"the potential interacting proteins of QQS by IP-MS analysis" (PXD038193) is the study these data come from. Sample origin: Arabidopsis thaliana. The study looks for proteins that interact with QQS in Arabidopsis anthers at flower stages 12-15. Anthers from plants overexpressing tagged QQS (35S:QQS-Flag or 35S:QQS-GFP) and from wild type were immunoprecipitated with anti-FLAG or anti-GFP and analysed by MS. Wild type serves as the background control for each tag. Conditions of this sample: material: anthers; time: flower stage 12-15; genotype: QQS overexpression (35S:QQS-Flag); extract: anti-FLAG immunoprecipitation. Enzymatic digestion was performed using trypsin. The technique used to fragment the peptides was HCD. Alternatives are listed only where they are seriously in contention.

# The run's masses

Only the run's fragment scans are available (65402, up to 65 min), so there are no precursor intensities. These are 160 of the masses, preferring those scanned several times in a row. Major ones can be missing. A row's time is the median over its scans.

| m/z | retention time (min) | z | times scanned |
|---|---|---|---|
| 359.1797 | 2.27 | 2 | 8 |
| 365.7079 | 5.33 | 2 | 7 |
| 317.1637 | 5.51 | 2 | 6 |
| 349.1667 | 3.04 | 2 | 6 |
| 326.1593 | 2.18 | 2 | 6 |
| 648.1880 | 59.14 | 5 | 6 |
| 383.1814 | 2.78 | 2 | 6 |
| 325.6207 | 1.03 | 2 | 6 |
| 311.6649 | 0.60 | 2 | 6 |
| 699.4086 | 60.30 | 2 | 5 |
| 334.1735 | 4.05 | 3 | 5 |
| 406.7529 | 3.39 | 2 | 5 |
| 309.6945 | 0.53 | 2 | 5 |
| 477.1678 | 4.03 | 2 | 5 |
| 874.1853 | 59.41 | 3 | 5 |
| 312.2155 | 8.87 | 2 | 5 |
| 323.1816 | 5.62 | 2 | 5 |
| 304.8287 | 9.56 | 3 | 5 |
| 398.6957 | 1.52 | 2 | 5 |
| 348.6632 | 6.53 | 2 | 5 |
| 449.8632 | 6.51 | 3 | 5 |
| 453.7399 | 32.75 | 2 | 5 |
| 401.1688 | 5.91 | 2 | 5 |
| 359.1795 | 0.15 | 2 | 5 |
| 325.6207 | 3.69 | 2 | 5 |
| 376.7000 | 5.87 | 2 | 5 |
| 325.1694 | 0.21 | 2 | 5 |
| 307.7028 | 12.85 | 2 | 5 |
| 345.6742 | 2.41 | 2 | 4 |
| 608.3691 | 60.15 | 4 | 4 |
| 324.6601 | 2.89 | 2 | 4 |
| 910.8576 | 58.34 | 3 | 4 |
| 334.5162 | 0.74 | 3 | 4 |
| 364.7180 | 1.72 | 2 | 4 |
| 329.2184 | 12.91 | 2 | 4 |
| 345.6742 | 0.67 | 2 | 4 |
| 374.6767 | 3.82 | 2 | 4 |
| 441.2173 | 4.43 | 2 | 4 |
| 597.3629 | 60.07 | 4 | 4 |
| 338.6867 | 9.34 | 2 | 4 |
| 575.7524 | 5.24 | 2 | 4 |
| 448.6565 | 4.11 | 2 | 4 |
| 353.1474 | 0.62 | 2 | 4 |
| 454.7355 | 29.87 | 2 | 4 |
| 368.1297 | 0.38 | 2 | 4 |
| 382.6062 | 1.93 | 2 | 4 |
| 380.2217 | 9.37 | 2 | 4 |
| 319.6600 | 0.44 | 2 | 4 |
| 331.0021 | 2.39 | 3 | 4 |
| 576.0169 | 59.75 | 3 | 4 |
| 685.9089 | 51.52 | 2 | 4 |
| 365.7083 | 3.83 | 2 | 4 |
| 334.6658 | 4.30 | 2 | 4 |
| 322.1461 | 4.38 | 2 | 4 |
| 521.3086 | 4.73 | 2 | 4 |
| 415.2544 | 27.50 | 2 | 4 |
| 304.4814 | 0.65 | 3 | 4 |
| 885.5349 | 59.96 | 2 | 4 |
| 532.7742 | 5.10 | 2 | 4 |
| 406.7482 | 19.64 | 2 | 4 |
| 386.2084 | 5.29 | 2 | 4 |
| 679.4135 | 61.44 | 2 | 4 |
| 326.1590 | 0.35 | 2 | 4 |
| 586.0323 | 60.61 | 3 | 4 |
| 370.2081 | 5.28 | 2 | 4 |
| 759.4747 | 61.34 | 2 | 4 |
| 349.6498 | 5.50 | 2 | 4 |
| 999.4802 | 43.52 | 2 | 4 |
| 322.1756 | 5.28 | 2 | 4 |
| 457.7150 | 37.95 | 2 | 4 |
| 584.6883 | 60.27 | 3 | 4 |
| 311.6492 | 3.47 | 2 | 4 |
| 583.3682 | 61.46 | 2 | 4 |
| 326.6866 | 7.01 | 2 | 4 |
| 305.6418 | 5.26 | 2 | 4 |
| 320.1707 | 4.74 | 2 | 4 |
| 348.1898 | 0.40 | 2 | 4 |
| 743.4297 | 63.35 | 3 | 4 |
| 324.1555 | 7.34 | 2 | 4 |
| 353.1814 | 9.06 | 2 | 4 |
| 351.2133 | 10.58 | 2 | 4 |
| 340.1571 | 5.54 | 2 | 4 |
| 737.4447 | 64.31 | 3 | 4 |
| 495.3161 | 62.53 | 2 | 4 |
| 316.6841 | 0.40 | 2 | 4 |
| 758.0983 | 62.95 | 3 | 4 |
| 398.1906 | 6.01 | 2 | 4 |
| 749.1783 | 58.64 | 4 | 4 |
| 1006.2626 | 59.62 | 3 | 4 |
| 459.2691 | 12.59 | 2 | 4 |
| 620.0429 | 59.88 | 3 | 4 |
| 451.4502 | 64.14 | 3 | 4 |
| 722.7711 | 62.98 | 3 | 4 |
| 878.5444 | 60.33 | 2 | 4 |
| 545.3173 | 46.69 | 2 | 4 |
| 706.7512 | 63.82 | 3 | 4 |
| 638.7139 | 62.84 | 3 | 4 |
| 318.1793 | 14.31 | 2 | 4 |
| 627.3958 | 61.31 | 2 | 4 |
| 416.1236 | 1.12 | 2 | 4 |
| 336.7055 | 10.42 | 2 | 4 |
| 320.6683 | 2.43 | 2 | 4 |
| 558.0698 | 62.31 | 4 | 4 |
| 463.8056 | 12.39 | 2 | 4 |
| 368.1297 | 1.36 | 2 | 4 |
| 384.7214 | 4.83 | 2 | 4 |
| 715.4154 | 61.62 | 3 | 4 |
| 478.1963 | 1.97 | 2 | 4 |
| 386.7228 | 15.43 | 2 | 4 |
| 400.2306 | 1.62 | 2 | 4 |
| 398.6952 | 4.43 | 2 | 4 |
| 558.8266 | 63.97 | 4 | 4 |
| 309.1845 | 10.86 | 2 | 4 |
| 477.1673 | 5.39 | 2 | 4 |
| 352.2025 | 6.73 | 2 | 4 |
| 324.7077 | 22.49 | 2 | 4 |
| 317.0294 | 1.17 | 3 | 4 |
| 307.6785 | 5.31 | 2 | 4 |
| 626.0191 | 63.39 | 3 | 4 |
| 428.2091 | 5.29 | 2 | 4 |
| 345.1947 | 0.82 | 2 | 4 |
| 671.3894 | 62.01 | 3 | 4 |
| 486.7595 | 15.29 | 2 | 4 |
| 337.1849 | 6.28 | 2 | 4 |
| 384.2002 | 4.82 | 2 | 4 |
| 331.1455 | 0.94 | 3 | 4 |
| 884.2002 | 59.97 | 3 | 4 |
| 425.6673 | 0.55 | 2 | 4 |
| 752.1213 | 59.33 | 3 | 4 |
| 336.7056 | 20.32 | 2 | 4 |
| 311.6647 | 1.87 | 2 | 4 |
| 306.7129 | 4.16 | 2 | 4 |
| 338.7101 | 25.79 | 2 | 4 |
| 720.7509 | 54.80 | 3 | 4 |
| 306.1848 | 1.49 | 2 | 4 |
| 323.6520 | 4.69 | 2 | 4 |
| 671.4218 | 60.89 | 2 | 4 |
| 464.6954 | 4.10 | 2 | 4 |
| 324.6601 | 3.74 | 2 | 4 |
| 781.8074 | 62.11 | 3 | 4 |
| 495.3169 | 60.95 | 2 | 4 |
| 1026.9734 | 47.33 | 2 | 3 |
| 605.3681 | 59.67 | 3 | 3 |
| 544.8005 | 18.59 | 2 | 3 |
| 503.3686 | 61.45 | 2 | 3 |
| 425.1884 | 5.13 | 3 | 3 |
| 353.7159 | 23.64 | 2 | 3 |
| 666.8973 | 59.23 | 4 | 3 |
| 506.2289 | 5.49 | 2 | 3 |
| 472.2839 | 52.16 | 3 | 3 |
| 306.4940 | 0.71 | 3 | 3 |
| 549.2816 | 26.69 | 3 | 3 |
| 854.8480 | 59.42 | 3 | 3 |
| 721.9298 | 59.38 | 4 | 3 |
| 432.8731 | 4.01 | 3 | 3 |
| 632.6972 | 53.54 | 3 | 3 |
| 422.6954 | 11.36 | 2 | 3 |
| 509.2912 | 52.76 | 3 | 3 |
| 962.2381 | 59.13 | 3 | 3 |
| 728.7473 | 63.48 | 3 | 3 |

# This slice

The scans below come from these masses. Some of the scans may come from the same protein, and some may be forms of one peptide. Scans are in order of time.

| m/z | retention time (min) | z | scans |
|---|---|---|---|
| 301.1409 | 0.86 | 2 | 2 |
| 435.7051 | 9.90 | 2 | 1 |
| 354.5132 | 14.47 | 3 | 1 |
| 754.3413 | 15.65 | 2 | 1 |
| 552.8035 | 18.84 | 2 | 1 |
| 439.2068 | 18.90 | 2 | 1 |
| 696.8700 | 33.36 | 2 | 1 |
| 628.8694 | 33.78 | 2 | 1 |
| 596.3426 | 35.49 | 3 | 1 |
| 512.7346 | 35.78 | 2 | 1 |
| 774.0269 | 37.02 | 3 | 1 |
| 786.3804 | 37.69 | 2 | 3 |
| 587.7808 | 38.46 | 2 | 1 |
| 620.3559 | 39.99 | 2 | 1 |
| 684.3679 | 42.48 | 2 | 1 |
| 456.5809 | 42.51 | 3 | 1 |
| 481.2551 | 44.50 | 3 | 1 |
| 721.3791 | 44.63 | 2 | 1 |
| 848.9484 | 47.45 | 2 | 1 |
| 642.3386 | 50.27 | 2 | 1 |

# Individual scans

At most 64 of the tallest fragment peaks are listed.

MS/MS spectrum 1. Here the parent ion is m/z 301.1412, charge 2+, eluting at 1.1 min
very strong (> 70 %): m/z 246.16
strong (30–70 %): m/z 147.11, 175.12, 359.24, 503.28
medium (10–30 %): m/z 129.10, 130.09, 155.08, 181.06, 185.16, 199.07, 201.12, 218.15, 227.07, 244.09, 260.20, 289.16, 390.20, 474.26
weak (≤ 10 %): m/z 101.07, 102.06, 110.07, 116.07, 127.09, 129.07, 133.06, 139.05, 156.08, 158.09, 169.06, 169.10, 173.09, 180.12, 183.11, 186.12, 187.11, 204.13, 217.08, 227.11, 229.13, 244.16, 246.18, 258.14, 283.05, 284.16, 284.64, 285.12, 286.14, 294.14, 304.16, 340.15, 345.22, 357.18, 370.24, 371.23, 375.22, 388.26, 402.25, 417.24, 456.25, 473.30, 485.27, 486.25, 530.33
Ion assignments: -
Ranked matches: no reliable match

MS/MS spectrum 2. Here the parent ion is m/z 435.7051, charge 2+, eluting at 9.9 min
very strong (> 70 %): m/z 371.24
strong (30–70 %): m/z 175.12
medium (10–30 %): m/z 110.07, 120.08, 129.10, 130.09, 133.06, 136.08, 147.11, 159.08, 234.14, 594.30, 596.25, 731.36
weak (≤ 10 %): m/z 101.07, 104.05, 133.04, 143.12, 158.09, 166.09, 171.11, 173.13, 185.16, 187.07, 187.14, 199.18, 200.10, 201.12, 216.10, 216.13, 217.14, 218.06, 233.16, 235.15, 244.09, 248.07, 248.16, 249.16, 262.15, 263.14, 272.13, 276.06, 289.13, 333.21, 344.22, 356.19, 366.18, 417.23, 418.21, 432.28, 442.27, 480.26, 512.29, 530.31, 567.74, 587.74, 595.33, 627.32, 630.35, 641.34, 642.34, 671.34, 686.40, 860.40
Ion assignments:
mz,ion
147.11,y(1)
234.14,y(2)
333.21,y(3)
432.28,y(4)
276.06,b(2)
129.10,y(1)-H2O
130.09,y(1)-NH3
216.13,y(2)-H2O
248.07,a(2)
133.04,immonium C(cam)
136.08,immonium Y
Ranked matches:
1. DC[+57.0215]YVVSK (95%)
Protein: N-acetyltransferase domain-containing protein (AXX17_At5g11070, A0A178UG73)
Looks chimeric with: IGC[+57.0215]NEHNFASR, 3+, precursor 435.53. Ions: b(2) 171.11, y(1) 175.12, y(2) 262.15, y(4) 480.26, y(5) 594.30, y(6) 731.36, y(7) 860.40

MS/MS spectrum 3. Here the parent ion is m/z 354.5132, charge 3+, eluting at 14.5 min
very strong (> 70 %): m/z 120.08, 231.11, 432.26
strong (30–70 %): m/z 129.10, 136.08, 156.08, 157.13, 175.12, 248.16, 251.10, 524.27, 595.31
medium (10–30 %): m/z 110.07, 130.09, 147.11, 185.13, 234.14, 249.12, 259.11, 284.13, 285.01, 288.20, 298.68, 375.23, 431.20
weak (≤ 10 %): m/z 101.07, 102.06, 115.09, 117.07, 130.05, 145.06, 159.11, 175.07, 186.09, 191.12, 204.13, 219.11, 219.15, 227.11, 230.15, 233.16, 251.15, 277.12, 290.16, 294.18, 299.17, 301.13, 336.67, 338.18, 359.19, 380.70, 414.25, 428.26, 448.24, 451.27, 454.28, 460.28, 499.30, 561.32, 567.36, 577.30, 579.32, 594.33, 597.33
Ion assignments:
mz,ion
147.11,y(1)
460.28,y(4)
597.33,y(5)
299.17,y(5)++
380.70,y(6)++
129.10,y(1)-H2O
130.09,y(1)-NH3
579.32,y(5)-H2O
290.16,y(5)-H2O++
175.07,a(2)
102.06,immonium E
110.07,immonium H
136.08,immonium Y
Ranked matches:
1. DSVYHLAEK (90%)
Protein: UDP-N-acetylglucosamine diphosphorylase 1 (GLCNAC1PUT1, Q940S3) (or a close relative)

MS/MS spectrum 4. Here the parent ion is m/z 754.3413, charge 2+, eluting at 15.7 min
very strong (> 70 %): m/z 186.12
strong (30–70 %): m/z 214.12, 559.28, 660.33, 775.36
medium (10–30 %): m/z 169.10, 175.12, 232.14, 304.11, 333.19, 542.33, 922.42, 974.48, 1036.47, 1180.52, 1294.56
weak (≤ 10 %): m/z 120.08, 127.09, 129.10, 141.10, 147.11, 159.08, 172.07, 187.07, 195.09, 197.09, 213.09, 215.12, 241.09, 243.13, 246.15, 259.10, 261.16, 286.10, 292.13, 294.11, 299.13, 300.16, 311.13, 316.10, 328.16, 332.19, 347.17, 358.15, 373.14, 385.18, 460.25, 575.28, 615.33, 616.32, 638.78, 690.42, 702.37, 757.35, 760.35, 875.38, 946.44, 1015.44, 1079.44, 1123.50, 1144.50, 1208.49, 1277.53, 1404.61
Ion assignments:
mz,ion
175.12,y(1)
246.15,y(2)
333.19,y(3)
559.28,y(5)
660.33,y(6)
775.36,y(7)
922.42,y(8)
1036.47,y(9)
1123.50,y(10)
1180.52,y(11)
1294.56,y(12)
214.12,b(2)
328.16,b(3)
385.18,b(4)
757.35,y(7)-H2O
1277.53,y(12)-NH3
638.78,y(12)-H2O++
197.09,b(2)-NH3
311.13,b(3)-NH3
186.12,a(2)
159.08,SA internal
172.07,NG internal
241.09,NGS-H2O internal
259.10,NGS internal
120.08,immonium F
215.12,b(2) iso1
Ranked matches:
1. NVNGSNFDTPESAR (99%)
Protein: UDP-N-acetylglucosamine diphosphorylase 1 (GLCNAC1PUT1, Q940S3)

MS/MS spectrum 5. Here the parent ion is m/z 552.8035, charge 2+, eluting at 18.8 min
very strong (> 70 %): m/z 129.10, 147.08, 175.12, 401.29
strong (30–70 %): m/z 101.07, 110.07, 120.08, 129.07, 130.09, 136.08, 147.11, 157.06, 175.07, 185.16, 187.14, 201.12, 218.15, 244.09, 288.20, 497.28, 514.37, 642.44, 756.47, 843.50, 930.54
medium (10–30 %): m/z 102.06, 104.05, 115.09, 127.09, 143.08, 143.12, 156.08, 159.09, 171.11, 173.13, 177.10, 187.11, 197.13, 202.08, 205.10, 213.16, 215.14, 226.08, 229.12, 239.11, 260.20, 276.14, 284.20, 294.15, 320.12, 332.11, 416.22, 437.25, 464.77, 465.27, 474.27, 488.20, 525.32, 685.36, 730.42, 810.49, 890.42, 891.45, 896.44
Ion assignments:
mz,ion
175.12,y(1)
288.20,y(2)
401.29,y(3)
514.37,y(4)
756.47,y(6)
843.50,y(7)
930.54,y(8)
175.07,b(2)
157.06,b(2)-H2O
244.09,b(3)-H2O
147.08,a(2)
101.07,immonium Q
Ranked matches:
1. SSSSNQILLR (99%)
Protein: Golgin candidate 6 (GC6, B0F9L4)

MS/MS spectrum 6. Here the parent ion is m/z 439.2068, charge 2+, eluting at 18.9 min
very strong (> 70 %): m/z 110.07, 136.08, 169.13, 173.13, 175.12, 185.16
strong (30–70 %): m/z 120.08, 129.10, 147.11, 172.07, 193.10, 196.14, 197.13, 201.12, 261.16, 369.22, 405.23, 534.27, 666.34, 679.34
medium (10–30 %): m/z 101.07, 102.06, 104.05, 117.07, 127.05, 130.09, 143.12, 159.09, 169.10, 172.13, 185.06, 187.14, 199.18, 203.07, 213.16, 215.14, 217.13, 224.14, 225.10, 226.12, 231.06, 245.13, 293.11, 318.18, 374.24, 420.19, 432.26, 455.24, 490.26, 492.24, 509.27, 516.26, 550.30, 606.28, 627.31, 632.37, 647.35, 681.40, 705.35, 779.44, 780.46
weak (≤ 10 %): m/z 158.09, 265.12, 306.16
Ion assignments:
mz,ion
175.12,y(1)
405.23,y(3)
534.27,y(4)
647.35,y(5)
231.06,b(2)
158.09,y(1)-NH3
516.26,y(4)-H2O
203.07,a(2)
102.06,immonium E
104.05,immonium M
Ranked matches:
1. DDLEMVR (90%)
Protein: Golgin candidate 6 (GC6, B0F9L4)

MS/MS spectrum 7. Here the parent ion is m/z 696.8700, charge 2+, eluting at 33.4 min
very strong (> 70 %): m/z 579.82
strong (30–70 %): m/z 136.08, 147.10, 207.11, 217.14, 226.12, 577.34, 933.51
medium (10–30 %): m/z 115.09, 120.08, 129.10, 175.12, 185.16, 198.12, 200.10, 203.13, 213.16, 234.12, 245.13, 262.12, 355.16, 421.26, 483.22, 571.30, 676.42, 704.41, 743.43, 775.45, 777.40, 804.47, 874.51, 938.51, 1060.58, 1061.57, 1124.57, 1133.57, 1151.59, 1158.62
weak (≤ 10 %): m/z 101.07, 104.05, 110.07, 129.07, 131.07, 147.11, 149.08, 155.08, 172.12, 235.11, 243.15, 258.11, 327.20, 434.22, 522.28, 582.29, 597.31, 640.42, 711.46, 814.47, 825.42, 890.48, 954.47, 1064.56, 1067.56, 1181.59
Ion assignments:
mz,ion
175.12,y(1)
421.26,y(3)
577.34,y(5)
804.47,y(7)
933.51,y(8)
1061.57,y(9)
1158.62,y(10)
579.82,y(10)++
235.11,b(2)
522.28,y(9)-H2O++
571.30,y(10)-NH3++
954.47,b(9)-H2O
207.11,a(2)
198.12,PQ-CO internal
226.12,PQ internal
258.11,QE internal
355.16,PQE internal
483.22,PQEQ internal
582.29,PQEQV internal
101.07,immonium Q
120.08,immonium F
136.08,immonium Y
Ranked matches:
1. AYPQEQVGVFVR (99%)
Protein: UDP-N-acetylglucosamine diphosphorylase 1 (GLCNAC1PUT1, Q940S3)

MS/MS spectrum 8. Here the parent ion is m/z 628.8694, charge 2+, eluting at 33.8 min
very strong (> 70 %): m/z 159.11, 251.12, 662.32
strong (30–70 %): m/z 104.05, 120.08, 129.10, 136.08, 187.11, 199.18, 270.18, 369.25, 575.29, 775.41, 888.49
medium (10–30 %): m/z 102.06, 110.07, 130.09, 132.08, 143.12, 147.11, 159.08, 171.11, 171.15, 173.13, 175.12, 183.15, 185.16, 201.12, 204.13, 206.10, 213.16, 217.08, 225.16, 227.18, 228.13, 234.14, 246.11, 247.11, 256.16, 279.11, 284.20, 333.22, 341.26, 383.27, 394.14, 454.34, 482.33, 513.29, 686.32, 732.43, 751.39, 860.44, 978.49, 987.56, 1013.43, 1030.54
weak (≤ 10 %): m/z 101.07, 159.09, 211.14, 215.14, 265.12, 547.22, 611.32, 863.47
Ion assignments:
mz,ion
175.12,y(1)
575.29,y(6)
662.32,y(7)
775.41,y(8)
888.49,y(9)
987.56,y(10)
171.11,b(2)
270.18,b(3)
369.25,b(4)
482.33,b(5)
143.12,a(2)
341.26,a(4)
454.34,a(5)
256.16,GVV internal
101.07,immonium Q
Ranked matches:
1. LGVVLLSGGQGTR (99%)
Protein: UDP-N-acetylglucosamine diphosphorylase 1 (GLCNAC1PUT1, Q940S3) (or a close relative)

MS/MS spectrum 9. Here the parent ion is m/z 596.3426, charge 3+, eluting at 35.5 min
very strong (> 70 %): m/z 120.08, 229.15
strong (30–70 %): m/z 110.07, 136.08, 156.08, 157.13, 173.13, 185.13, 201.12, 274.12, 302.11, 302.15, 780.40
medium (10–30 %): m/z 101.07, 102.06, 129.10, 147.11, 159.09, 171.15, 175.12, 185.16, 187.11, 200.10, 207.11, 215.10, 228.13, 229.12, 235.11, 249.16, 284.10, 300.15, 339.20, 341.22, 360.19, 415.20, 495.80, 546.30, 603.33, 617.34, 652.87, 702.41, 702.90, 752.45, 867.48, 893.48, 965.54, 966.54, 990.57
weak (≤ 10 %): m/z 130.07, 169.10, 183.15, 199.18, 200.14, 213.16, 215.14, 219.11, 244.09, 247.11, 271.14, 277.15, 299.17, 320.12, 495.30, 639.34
Ion assignments:
mz,ion
156.08,y(1)
495.30,y(9)++
603.33,y(11)++
652.87,y(12)++
702.41,y(13)++
185.13,b(2)
157.13,a(2)
101.07,immonium Q
102.06,immonium E
110.07,immonium H
495.80,y(9)++ iso1
702.90,y(13)++ iso1
Ranked matches:
1. LAAQVVSEGPIRPVTIH (80%)
Protein: UDP-N-acetylglucosamine diphosphorylase 1 (GLCNAC1PUT1, Q940S3), if the peptide is right

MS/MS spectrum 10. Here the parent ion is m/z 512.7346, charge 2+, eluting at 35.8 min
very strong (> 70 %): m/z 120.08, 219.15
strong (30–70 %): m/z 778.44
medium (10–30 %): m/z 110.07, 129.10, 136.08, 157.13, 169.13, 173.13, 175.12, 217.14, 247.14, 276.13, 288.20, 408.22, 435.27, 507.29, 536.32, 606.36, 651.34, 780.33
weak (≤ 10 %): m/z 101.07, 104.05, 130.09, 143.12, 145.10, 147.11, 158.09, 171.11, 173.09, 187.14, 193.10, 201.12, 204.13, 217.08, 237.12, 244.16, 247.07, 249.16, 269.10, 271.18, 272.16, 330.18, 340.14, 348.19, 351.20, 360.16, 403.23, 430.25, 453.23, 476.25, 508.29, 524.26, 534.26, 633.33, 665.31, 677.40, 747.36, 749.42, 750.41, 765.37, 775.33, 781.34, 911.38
Ion assignments:
mz,ion
175.12,y(1)
534.26,y(4)
665.31,y(5)
780.33,y(6)
911.38,y(7)
360.16,b(3)
158.09,y(1)-NH3
217.14,a(2)
104.05,immonium M
Ranked matches:
1. LMDMLMDR (90%)
Protein: Golgin candidate 6 (GC6, B0F9L4)
Looks chimeric with: FVTAVVGFGK, 2+, precursor 512.80. Ions: y(1) 147.11, y(2) 204.13, b(2) 247.14, b(3) 348.19, y(3) 351.20, y(4) 408.22, y(5) 507.29, y(7) 677.40, y(8) 778.44

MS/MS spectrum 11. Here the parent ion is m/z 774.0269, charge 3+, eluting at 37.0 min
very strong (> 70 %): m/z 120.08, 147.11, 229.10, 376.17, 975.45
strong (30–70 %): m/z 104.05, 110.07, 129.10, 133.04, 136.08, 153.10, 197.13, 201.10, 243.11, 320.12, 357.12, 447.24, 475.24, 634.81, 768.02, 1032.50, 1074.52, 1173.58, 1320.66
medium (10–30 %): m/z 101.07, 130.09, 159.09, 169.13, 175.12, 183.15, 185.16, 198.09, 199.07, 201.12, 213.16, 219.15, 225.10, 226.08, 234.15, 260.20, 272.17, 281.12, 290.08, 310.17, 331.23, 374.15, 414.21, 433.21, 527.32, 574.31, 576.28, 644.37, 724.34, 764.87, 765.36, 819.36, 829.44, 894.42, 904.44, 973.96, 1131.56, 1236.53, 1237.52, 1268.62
Ion assignments:
mz,ion
147.11,y(1)
260.20,y(2)
331.23,y(3)
904.44,y(8)
1032.50,y(9)
1131.56,y(10)
1268.62,y(11)
634.81,y(11)++
973.96,y(16)++
243.11,b(2)
374.15,b(3)
129.10,y(1)-H2O
130.09,y(1)-NH3
225.10,b(2)-H2O
226.08,b(2)-NH3
357.12,b(3)-NH3
101.07,a(1)
768.02,precursor-H2O+++
414.21,YLH internal
104.05,immonium M
110.07,immonium H
133.04,immonium C(cam)
136.08,immonium Y
Ranked matches:
1. QNMC[+57.0215]EIYLHVQTNNEDAIK (99%)
Protein: N-acetyltransferase domain-containing protein (AXX17_At5g11070, A0A178UG73)

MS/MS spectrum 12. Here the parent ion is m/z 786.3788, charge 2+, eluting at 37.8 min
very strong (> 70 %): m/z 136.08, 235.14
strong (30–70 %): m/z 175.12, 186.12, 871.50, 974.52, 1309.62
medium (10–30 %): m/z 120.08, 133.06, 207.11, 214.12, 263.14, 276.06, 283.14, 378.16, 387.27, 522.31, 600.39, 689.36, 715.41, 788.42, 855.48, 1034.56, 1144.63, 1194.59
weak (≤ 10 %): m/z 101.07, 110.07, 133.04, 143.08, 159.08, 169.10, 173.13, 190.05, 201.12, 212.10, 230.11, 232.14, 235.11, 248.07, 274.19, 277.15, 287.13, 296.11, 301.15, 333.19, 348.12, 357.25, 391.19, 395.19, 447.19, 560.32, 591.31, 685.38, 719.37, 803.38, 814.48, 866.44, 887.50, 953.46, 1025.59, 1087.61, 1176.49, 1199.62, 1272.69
Ion assignments:
mz,ion
175.12,y(1)
274.19,y(2)
387.27,y(3)
715.41,y(6)
814.48,y(7)
871.50,y(8)
1034.56,y(9)
1194.59,y(10)
1309.62,y(11)
263.14,b(2)
378.16,b(3)
235.14,a(2)
248.07,DC[+57.0215]-CO internal
276.06,DC[+57.0215] internal
133.04,immonium C(cam)
136.08,immonium Y
Ranked matches:
1. YVDC[+57.0215]YGVDNVLVR (99%)
Protein: UDP-N-acetylglucosamine diphosphorylase 1 (GLCNAC1PUT1, Q940S3) (or a close relative)
Looks chimeric with: NVYEIHQMC[+57.0215]ETSFQSISER, 3+, precursor 786.69. Ions: b(2) 214.12, y(3) 391.19, y(5) 591.31, y(6) 719.37, y(7) 866.44, y(8) 953.46

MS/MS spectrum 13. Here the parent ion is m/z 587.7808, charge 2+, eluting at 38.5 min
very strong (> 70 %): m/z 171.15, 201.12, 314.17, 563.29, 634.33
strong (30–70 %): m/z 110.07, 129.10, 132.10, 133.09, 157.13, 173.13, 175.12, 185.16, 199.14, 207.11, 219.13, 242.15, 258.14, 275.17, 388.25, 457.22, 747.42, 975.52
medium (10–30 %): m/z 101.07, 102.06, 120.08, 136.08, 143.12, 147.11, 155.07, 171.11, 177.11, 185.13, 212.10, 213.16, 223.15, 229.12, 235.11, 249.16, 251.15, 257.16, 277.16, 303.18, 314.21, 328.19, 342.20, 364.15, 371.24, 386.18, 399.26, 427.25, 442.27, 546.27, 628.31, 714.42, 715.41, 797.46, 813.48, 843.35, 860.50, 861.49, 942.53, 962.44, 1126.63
Ion assignments:
mz,ion
132.10,y(1)
219.13,y(2)
386.18,b(3)
457.22,b(4)
843.35,b(7)
201.12,y(2)-H2O
314.21,y(3)-H2O
102.06,immonium E
110.07,immonium H
120.08,immonium F
Ranked matches:
1. TFHAPC[+57.0215]EISL (99%)
Protein: UDP-N-acetylglucosamine diphosphorylase 1 (GLCNAC1PUT1, Q940S3) (or a close relative)
Looks chimeric with: VVDLLAPYQR, 2+, precursor 587.34. Ions: y(1) 175.12, b(2) 199.14, y(2) 303.18, b(3) 314.17, b(4) 427.25, y(4) 563.29, y(5) 634.33, y(6) 747.42, y(8) 975.52

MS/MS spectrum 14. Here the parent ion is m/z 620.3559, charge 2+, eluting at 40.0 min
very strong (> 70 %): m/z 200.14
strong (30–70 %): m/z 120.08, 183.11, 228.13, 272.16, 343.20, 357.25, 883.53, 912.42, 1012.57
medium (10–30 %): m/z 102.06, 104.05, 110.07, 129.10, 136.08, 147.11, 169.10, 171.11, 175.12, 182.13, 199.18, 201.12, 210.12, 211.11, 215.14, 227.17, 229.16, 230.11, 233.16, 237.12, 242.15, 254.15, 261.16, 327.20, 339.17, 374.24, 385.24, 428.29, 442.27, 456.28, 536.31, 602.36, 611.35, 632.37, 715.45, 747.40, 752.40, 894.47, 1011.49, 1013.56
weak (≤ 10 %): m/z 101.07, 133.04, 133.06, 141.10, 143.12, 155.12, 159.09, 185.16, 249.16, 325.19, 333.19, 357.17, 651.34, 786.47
Ion assignments:
mz,ion
175.12,y(1)
602.36,y(5)
715.45,y(6)
786.47,y(7)
883.53,y(8)
442.27,y(8)++
1012.57,y(9)
228.13,b(2)
357.17,b(3)
752.40,b(7)
210.12,b(2)-H2O
211.11,b(2)-NH3
339.17,b(3)-H2O
101.07,a(1)
200.14,a(2)
611.35,precursor-H2O++
102.06,immonium E
Ranked matches:
1. QVEPALNSILR (99%)
Protein: Golgin candidate 6 (GC6, B0F9L4)
Looks chimeric with: ESMFDSVISAR, 2+, precursor 621.30. Ions: y(3) 333.19, y(6) 632.37, y(7) 747.40, y(8) 894.47

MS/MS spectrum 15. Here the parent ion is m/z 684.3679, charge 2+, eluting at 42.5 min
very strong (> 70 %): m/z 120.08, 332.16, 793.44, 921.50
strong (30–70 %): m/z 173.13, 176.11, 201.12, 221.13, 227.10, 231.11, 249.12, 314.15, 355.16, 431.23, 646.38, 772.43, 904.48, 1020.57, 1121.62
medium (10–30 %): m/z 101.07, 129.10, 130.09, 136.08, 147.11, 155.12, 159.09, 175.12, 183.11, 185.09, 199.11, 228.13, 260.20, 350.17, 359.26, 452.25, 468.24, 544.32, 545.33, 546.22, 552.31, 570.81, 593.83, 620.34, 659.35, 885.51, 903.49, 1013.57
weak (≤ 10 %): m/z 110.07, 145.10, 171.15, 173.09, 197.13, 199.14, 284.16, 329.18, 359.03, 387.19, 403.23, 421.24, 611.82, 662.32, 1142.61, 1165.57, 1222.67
Ion assignments:
mz,ion
175.12,y(1)
431.23,y(4)
544.32,y(5)
659.35,y(6)
772.43,y(7)
885.51,y(8)
1013.57,y(9)
1142.61,y(10)
620.34,y(11)++
355.16,b(4)
611.82,y(11)-NH3++
101.07,a(2)
Ranked matches:
1. GAPEQILDLANAR (99%)
Protein: ATPase 1, plasma membrane-type (AHA1, P20649)

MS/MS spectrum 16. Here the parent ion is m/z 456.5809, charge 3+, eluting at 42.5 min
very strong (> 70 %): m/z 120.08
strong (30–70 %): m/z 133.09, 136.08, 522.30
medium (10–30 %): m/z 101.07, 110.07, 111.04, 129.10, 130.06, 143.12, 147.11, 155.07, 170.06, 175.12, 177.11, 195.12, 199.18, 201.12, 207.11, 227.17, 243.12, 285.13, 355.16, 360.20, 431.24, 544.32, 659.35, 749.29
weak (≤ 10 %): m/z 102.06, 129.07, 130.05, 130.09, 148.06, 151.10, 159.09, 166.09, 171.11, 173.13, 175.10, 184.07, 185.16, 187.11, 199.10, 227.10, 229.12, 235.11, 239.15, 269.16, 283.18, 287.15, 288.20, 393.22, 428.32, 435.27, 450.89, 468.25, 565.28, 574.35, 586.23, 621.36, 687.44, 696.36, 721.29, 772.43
The same neutral mass as scan 15, in a different charge state and at about the same time. Recurring here: that scan's b(4), y(1), y(4), y(5), y(6) and y(7).
Ion assignments:
mz,ion
175.12,y(1)
360.20,y(3)
431.24,y(4)
544.32,y(5)
659.35,y(6)
772.43,y(7)
129.07,b(2)
355.16,b(4)
101.07,a(2)
102.06,immonium E
Ranked matches:
1. GAPEQILDLANAR (99%)
Protein: ATPase 1, plasma membrane-type (AHA1, P20649)

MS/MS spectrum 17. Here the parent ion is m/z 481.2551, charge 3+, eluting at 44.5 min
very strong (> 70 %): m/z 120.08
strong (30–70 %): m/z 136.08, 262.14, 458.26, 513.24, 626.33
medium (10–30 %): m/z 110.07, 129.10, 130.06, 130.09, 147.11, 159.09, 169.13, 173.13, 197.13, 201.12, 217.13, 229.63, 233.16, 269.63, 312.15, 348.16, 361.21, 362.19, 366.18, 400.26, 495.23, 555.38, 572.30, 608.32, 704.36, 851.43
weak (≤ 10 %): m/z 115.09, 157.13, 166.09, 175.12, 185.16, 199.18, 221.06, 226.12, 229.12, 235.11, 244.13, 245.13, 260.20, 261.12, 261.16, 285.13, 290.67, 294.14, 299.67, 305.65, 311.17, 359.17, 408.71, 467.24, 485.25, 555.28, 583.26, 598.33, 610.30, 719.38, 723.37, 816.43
Ion assignments:
mz,ion
147.11,y(1)
262.14,y(2)
361.21,y(3)
458.26,y(4)
229.63,y(4)++
572.30,y(5)
719.38,y(6)
816.43,y(7)
408.71,y(7)++
229.12,b(2)
366.18,b(3)
513.24,b(4)
626.33,b(5)
723.37,b(6)
362.19,b(6)++
129.10,y(1)-H2O
130.09,y(1)-NH3
244.13,y(2)-H2O
555.28,y(5)-NH3
495.23,b(4)-H2O
608.32,b(5)-H2O
201.12,a(2)
485.25,a(4)
598.33,a(5)
169.13,PV-CO internal
197.13,PV internal
233.16,FL-CO internal
261.16,FL internal
285.13,HF internal
311.17,NPV internal
312.15,PVD internal
359.17,PFN internal
110.07,immonium H
120.08,immonium F
Ranked matches:
1. EVHFLPFNPVDK (99%)
Protein: ATPase 1, plasma membrane-type (AHA1, P20649) (or a close relative)

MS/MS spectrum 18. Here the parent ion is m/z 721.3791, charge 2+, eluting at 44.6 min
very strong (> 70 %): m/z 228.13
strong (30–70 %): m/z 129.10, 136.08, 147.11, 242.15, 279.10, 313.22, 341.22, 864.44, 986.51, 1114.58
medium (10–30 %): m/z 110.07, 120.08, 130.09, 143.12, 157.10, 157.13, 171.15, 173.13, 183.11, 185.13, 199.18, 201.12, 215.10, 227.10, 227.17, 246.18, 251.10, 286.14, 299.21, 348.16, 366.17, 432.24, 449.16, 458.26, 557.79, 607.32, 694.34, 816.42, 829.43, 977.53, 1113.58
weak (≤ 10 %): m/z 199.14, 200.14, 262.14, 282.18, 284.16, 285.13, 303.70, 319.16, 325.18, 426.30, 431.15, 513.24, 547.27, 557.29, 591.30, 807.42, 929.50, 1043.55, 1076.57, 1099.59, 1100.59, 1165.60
The same neutral mass as scan 17, at another charge and at about the same time. Shared peaks include that scan's b(3), b(4), y(1), y(2), y(4) and y(7).
Ion assignments:
mz,ion
147.11,y(1)
262.14,y(2)
458.26,y(4)
816.42,y(7)
929.50,y(8)
1076.57,y(9)
607.32,y(10)++
366.17,b(3)
513.24,b(4)
129.10,y(1)-H2O
130.09,y(1)-NH3
348.16,b(3)-H2O
201.12,a(2)
110.07,immonium H
120.08,immonium F
Ranked matches:
1. EVHFLPFNPVDK (99%)
Protein: ATPase 1, plasma membrane-type (AHA1, P20649) (or a close relative)

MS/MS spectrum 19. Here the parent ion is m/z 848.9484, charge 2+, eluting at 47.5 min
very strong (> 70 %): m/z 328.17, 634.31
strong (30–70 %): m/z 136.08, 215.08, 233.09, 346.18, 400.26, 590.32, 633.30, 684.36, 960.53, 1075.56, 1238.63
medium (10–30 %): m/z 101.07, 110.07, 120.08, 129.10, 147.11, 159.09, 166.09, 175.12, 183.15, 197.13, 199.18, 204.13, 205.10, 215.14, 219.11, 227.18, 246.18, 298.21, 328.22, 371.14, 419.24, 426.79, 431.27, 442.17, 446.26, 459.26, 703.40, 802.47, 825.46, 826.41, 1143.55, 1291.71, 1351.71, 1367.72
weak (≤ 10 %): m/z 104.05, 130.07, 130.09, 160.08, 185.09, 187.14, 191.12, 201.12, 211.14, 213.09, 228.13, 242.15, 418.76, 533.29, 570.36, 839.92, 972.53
Ion assignments:
mz,ion
147.11,y(1)
246.18,y(2)
446.26,y(4)
533.29,y(5)
590.32,y(6)
703.40,y(7)
802.47,y(8)
960.53,y(10)
1075.56,y(11)
1238.63,y(12)
1351.71,y(13)
233.09,b(2)
346.18,b(3)
459.26,b(4)
129.10,y(1)-H2O
130.09,y(1)-NH3
215.08,b(2)-H2O
328.17,b(3)-H2O
205.10,a(2)
431.27,a(4)
187.14,TI-CO internal
197.13,TI-H2O internal
199.18,IL-CO internal
201.12,TV internal
215.14,TI internal
227.18,IL internal
104.05,immonium M
136.08,immonium Y
Ranked matches:
1. MTILYDGTVLGSAEVK (99%)
Protein: hypothetical protein (AT9943_LOCUS12726, A0A7G2ERH4)

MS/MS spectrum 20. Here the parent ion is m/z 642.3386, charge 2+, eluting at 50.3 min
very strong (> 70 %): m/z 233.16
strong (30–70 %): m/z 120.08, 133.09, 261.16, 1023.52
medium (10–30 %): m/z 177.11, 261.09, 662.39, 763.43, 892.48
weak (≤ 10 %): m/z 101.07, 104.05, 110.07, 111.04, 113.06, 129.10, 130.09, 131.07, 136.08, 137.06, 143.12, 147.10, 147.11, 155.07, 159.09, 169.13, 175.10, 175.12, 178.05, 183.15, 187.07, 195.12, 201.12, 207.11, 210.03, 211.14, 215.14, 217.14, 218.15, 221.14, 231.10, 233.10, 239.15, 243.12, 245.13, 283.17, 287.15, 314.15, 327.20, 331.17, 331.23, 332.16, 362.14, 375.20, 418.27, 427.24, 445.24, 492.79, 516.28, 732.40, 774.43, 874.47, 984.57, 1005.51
Ion assignments:
mz,ion
147.11,y(1)
218.15,y(2)
331.23,y(3)
418.27,y(4)
662.39,y(6)
763.43,y(7)
892.48,y(8)
1023.52,y(9)
261.16,b(2)
129.10,y(1)-H2O
130.09,y(1)-NH3
201.12,y(2)-NH3
874.47,y(8)-H2O
1005.51,y(9)-H2O
233.16,a(2)
217.14,IM-CO internal
231.10,ET internal
233.10,ME-CO internal
245.13,IM internal
261.09,ME internal
314.15,PFS-H2O internal
332.16,PFS internal
362.14,MET internal
445.24,PFSL internal
516.28,PFSLA internal
104.05,immonium M
120.08,immonium F
Ranked matches:
1. FIMETPFSLAK (99%)
Protein: UDP-N-acetylglucosamine diphosphorylase 1 (GLCNAC1PUT1, Q940S3)

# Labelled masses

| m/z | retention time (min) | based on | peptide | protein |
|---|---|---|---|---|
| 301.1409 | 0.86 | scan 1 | not assigned | - |
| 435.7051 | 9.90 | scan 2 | DC[+57.0215]YVVSK | N-acetyltransferase domain-containing protein (A0A178UG73) |
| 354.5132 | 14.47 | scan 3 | DSVYHLAEK | GLCNAC1PUT1 (or a close relative) |
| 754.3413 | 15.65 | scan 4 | NVNGSNFDTPESAR | GLCNAC1PUT1 |
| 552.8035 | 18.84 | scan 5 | SSSSNQILLR | GC6 |
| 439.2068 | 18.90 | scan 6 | DDLEMVR | GC6 |
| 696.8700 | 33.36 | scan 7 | AYPQEQVGVFVR | GLCNAC1PUT1 |
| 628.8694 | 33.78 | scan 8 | LGVVLLSGGQGTR | GLCNAC1PUT1 (or a close relative) |
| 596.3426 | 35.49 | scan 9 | LAAQVVSEGPIRPVTIH (uncertain) | GLCNAC1PUT1, if the peptide is right |
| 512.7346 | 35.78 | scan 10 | LMDMLMDR | GC6 |
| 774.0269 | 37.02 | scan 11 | QNMC[+57.0215]EIYLHVQTNNEDAIK | N-acetyltransferase domain-containing protein (A0A178UG73) |
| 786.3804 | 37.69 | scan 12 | YVDC[+57.0215]YGVDNVLVR | GLCNAC1PUT1 (or a close relative) |
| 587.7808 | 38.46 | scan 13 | TFHAPC[+57.0215]EISL | GLCNAC1PUT1 (or a close relative) |
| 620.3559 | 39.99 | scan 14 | QVEPALNSILR | GC6 |
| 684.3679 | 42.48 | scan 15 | GAPEQILDLANAR | AHA1 |
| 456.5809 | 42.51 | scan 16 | GAPEQILDLANAR | AHA1 |
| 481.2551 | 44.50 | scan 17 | EVHFLPFNPVDK | AHA1 (or a close relative) |
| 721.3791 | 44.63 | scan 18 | EVHFLPFNPVDK | AHA1 (or a close relative) |
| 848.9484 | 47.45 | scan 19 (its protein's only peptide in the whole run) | MTILYDGTVLGSAEVK | hypothetical protein (A0A7G2ERH4) (rests on one peptide) |
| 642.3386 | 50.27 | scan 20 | FIMETPFSLAK | GLCNAC1PUT1 |

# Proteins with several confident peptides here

- Scans 2 and 11: 2 peptides of N-acetyltransferase domain-containing protein (AXX17_At5g11070, A0A178UG73). These scans cover residues 107-125 and 149-155 of its 164 residues.
- Scans 3, 4, 7, 8, 12, 13 and 20: 7 peptides of UDP-N-acetylglucosamine diphosphorylase 1 (GLCNAC1PUT1, Q940S3). These scans cover residues 129-141, 238-248, 276-288, 313-324, 381-389, 433-446 and 496-505 of its 505 residues. 4 of the peptides could also come from a close relative. Scan 9 may belong here too.
- Scans 5, 6, 10 and 14: 4 peptides of Golgin candidate 6 (GC6, B0F9L4). These scans cover residues 81-87, 174-181, 244-253 and 369-379 of its 914 residues.
- Scans 15, 16, 17 and 18: 2 peptides of ATPase 1, plasma membrane-type (AHA1, P20649). These scans cover residues 394-405 and 424-436 of its 949 residues. 1 of the peptides could also come from a close relative.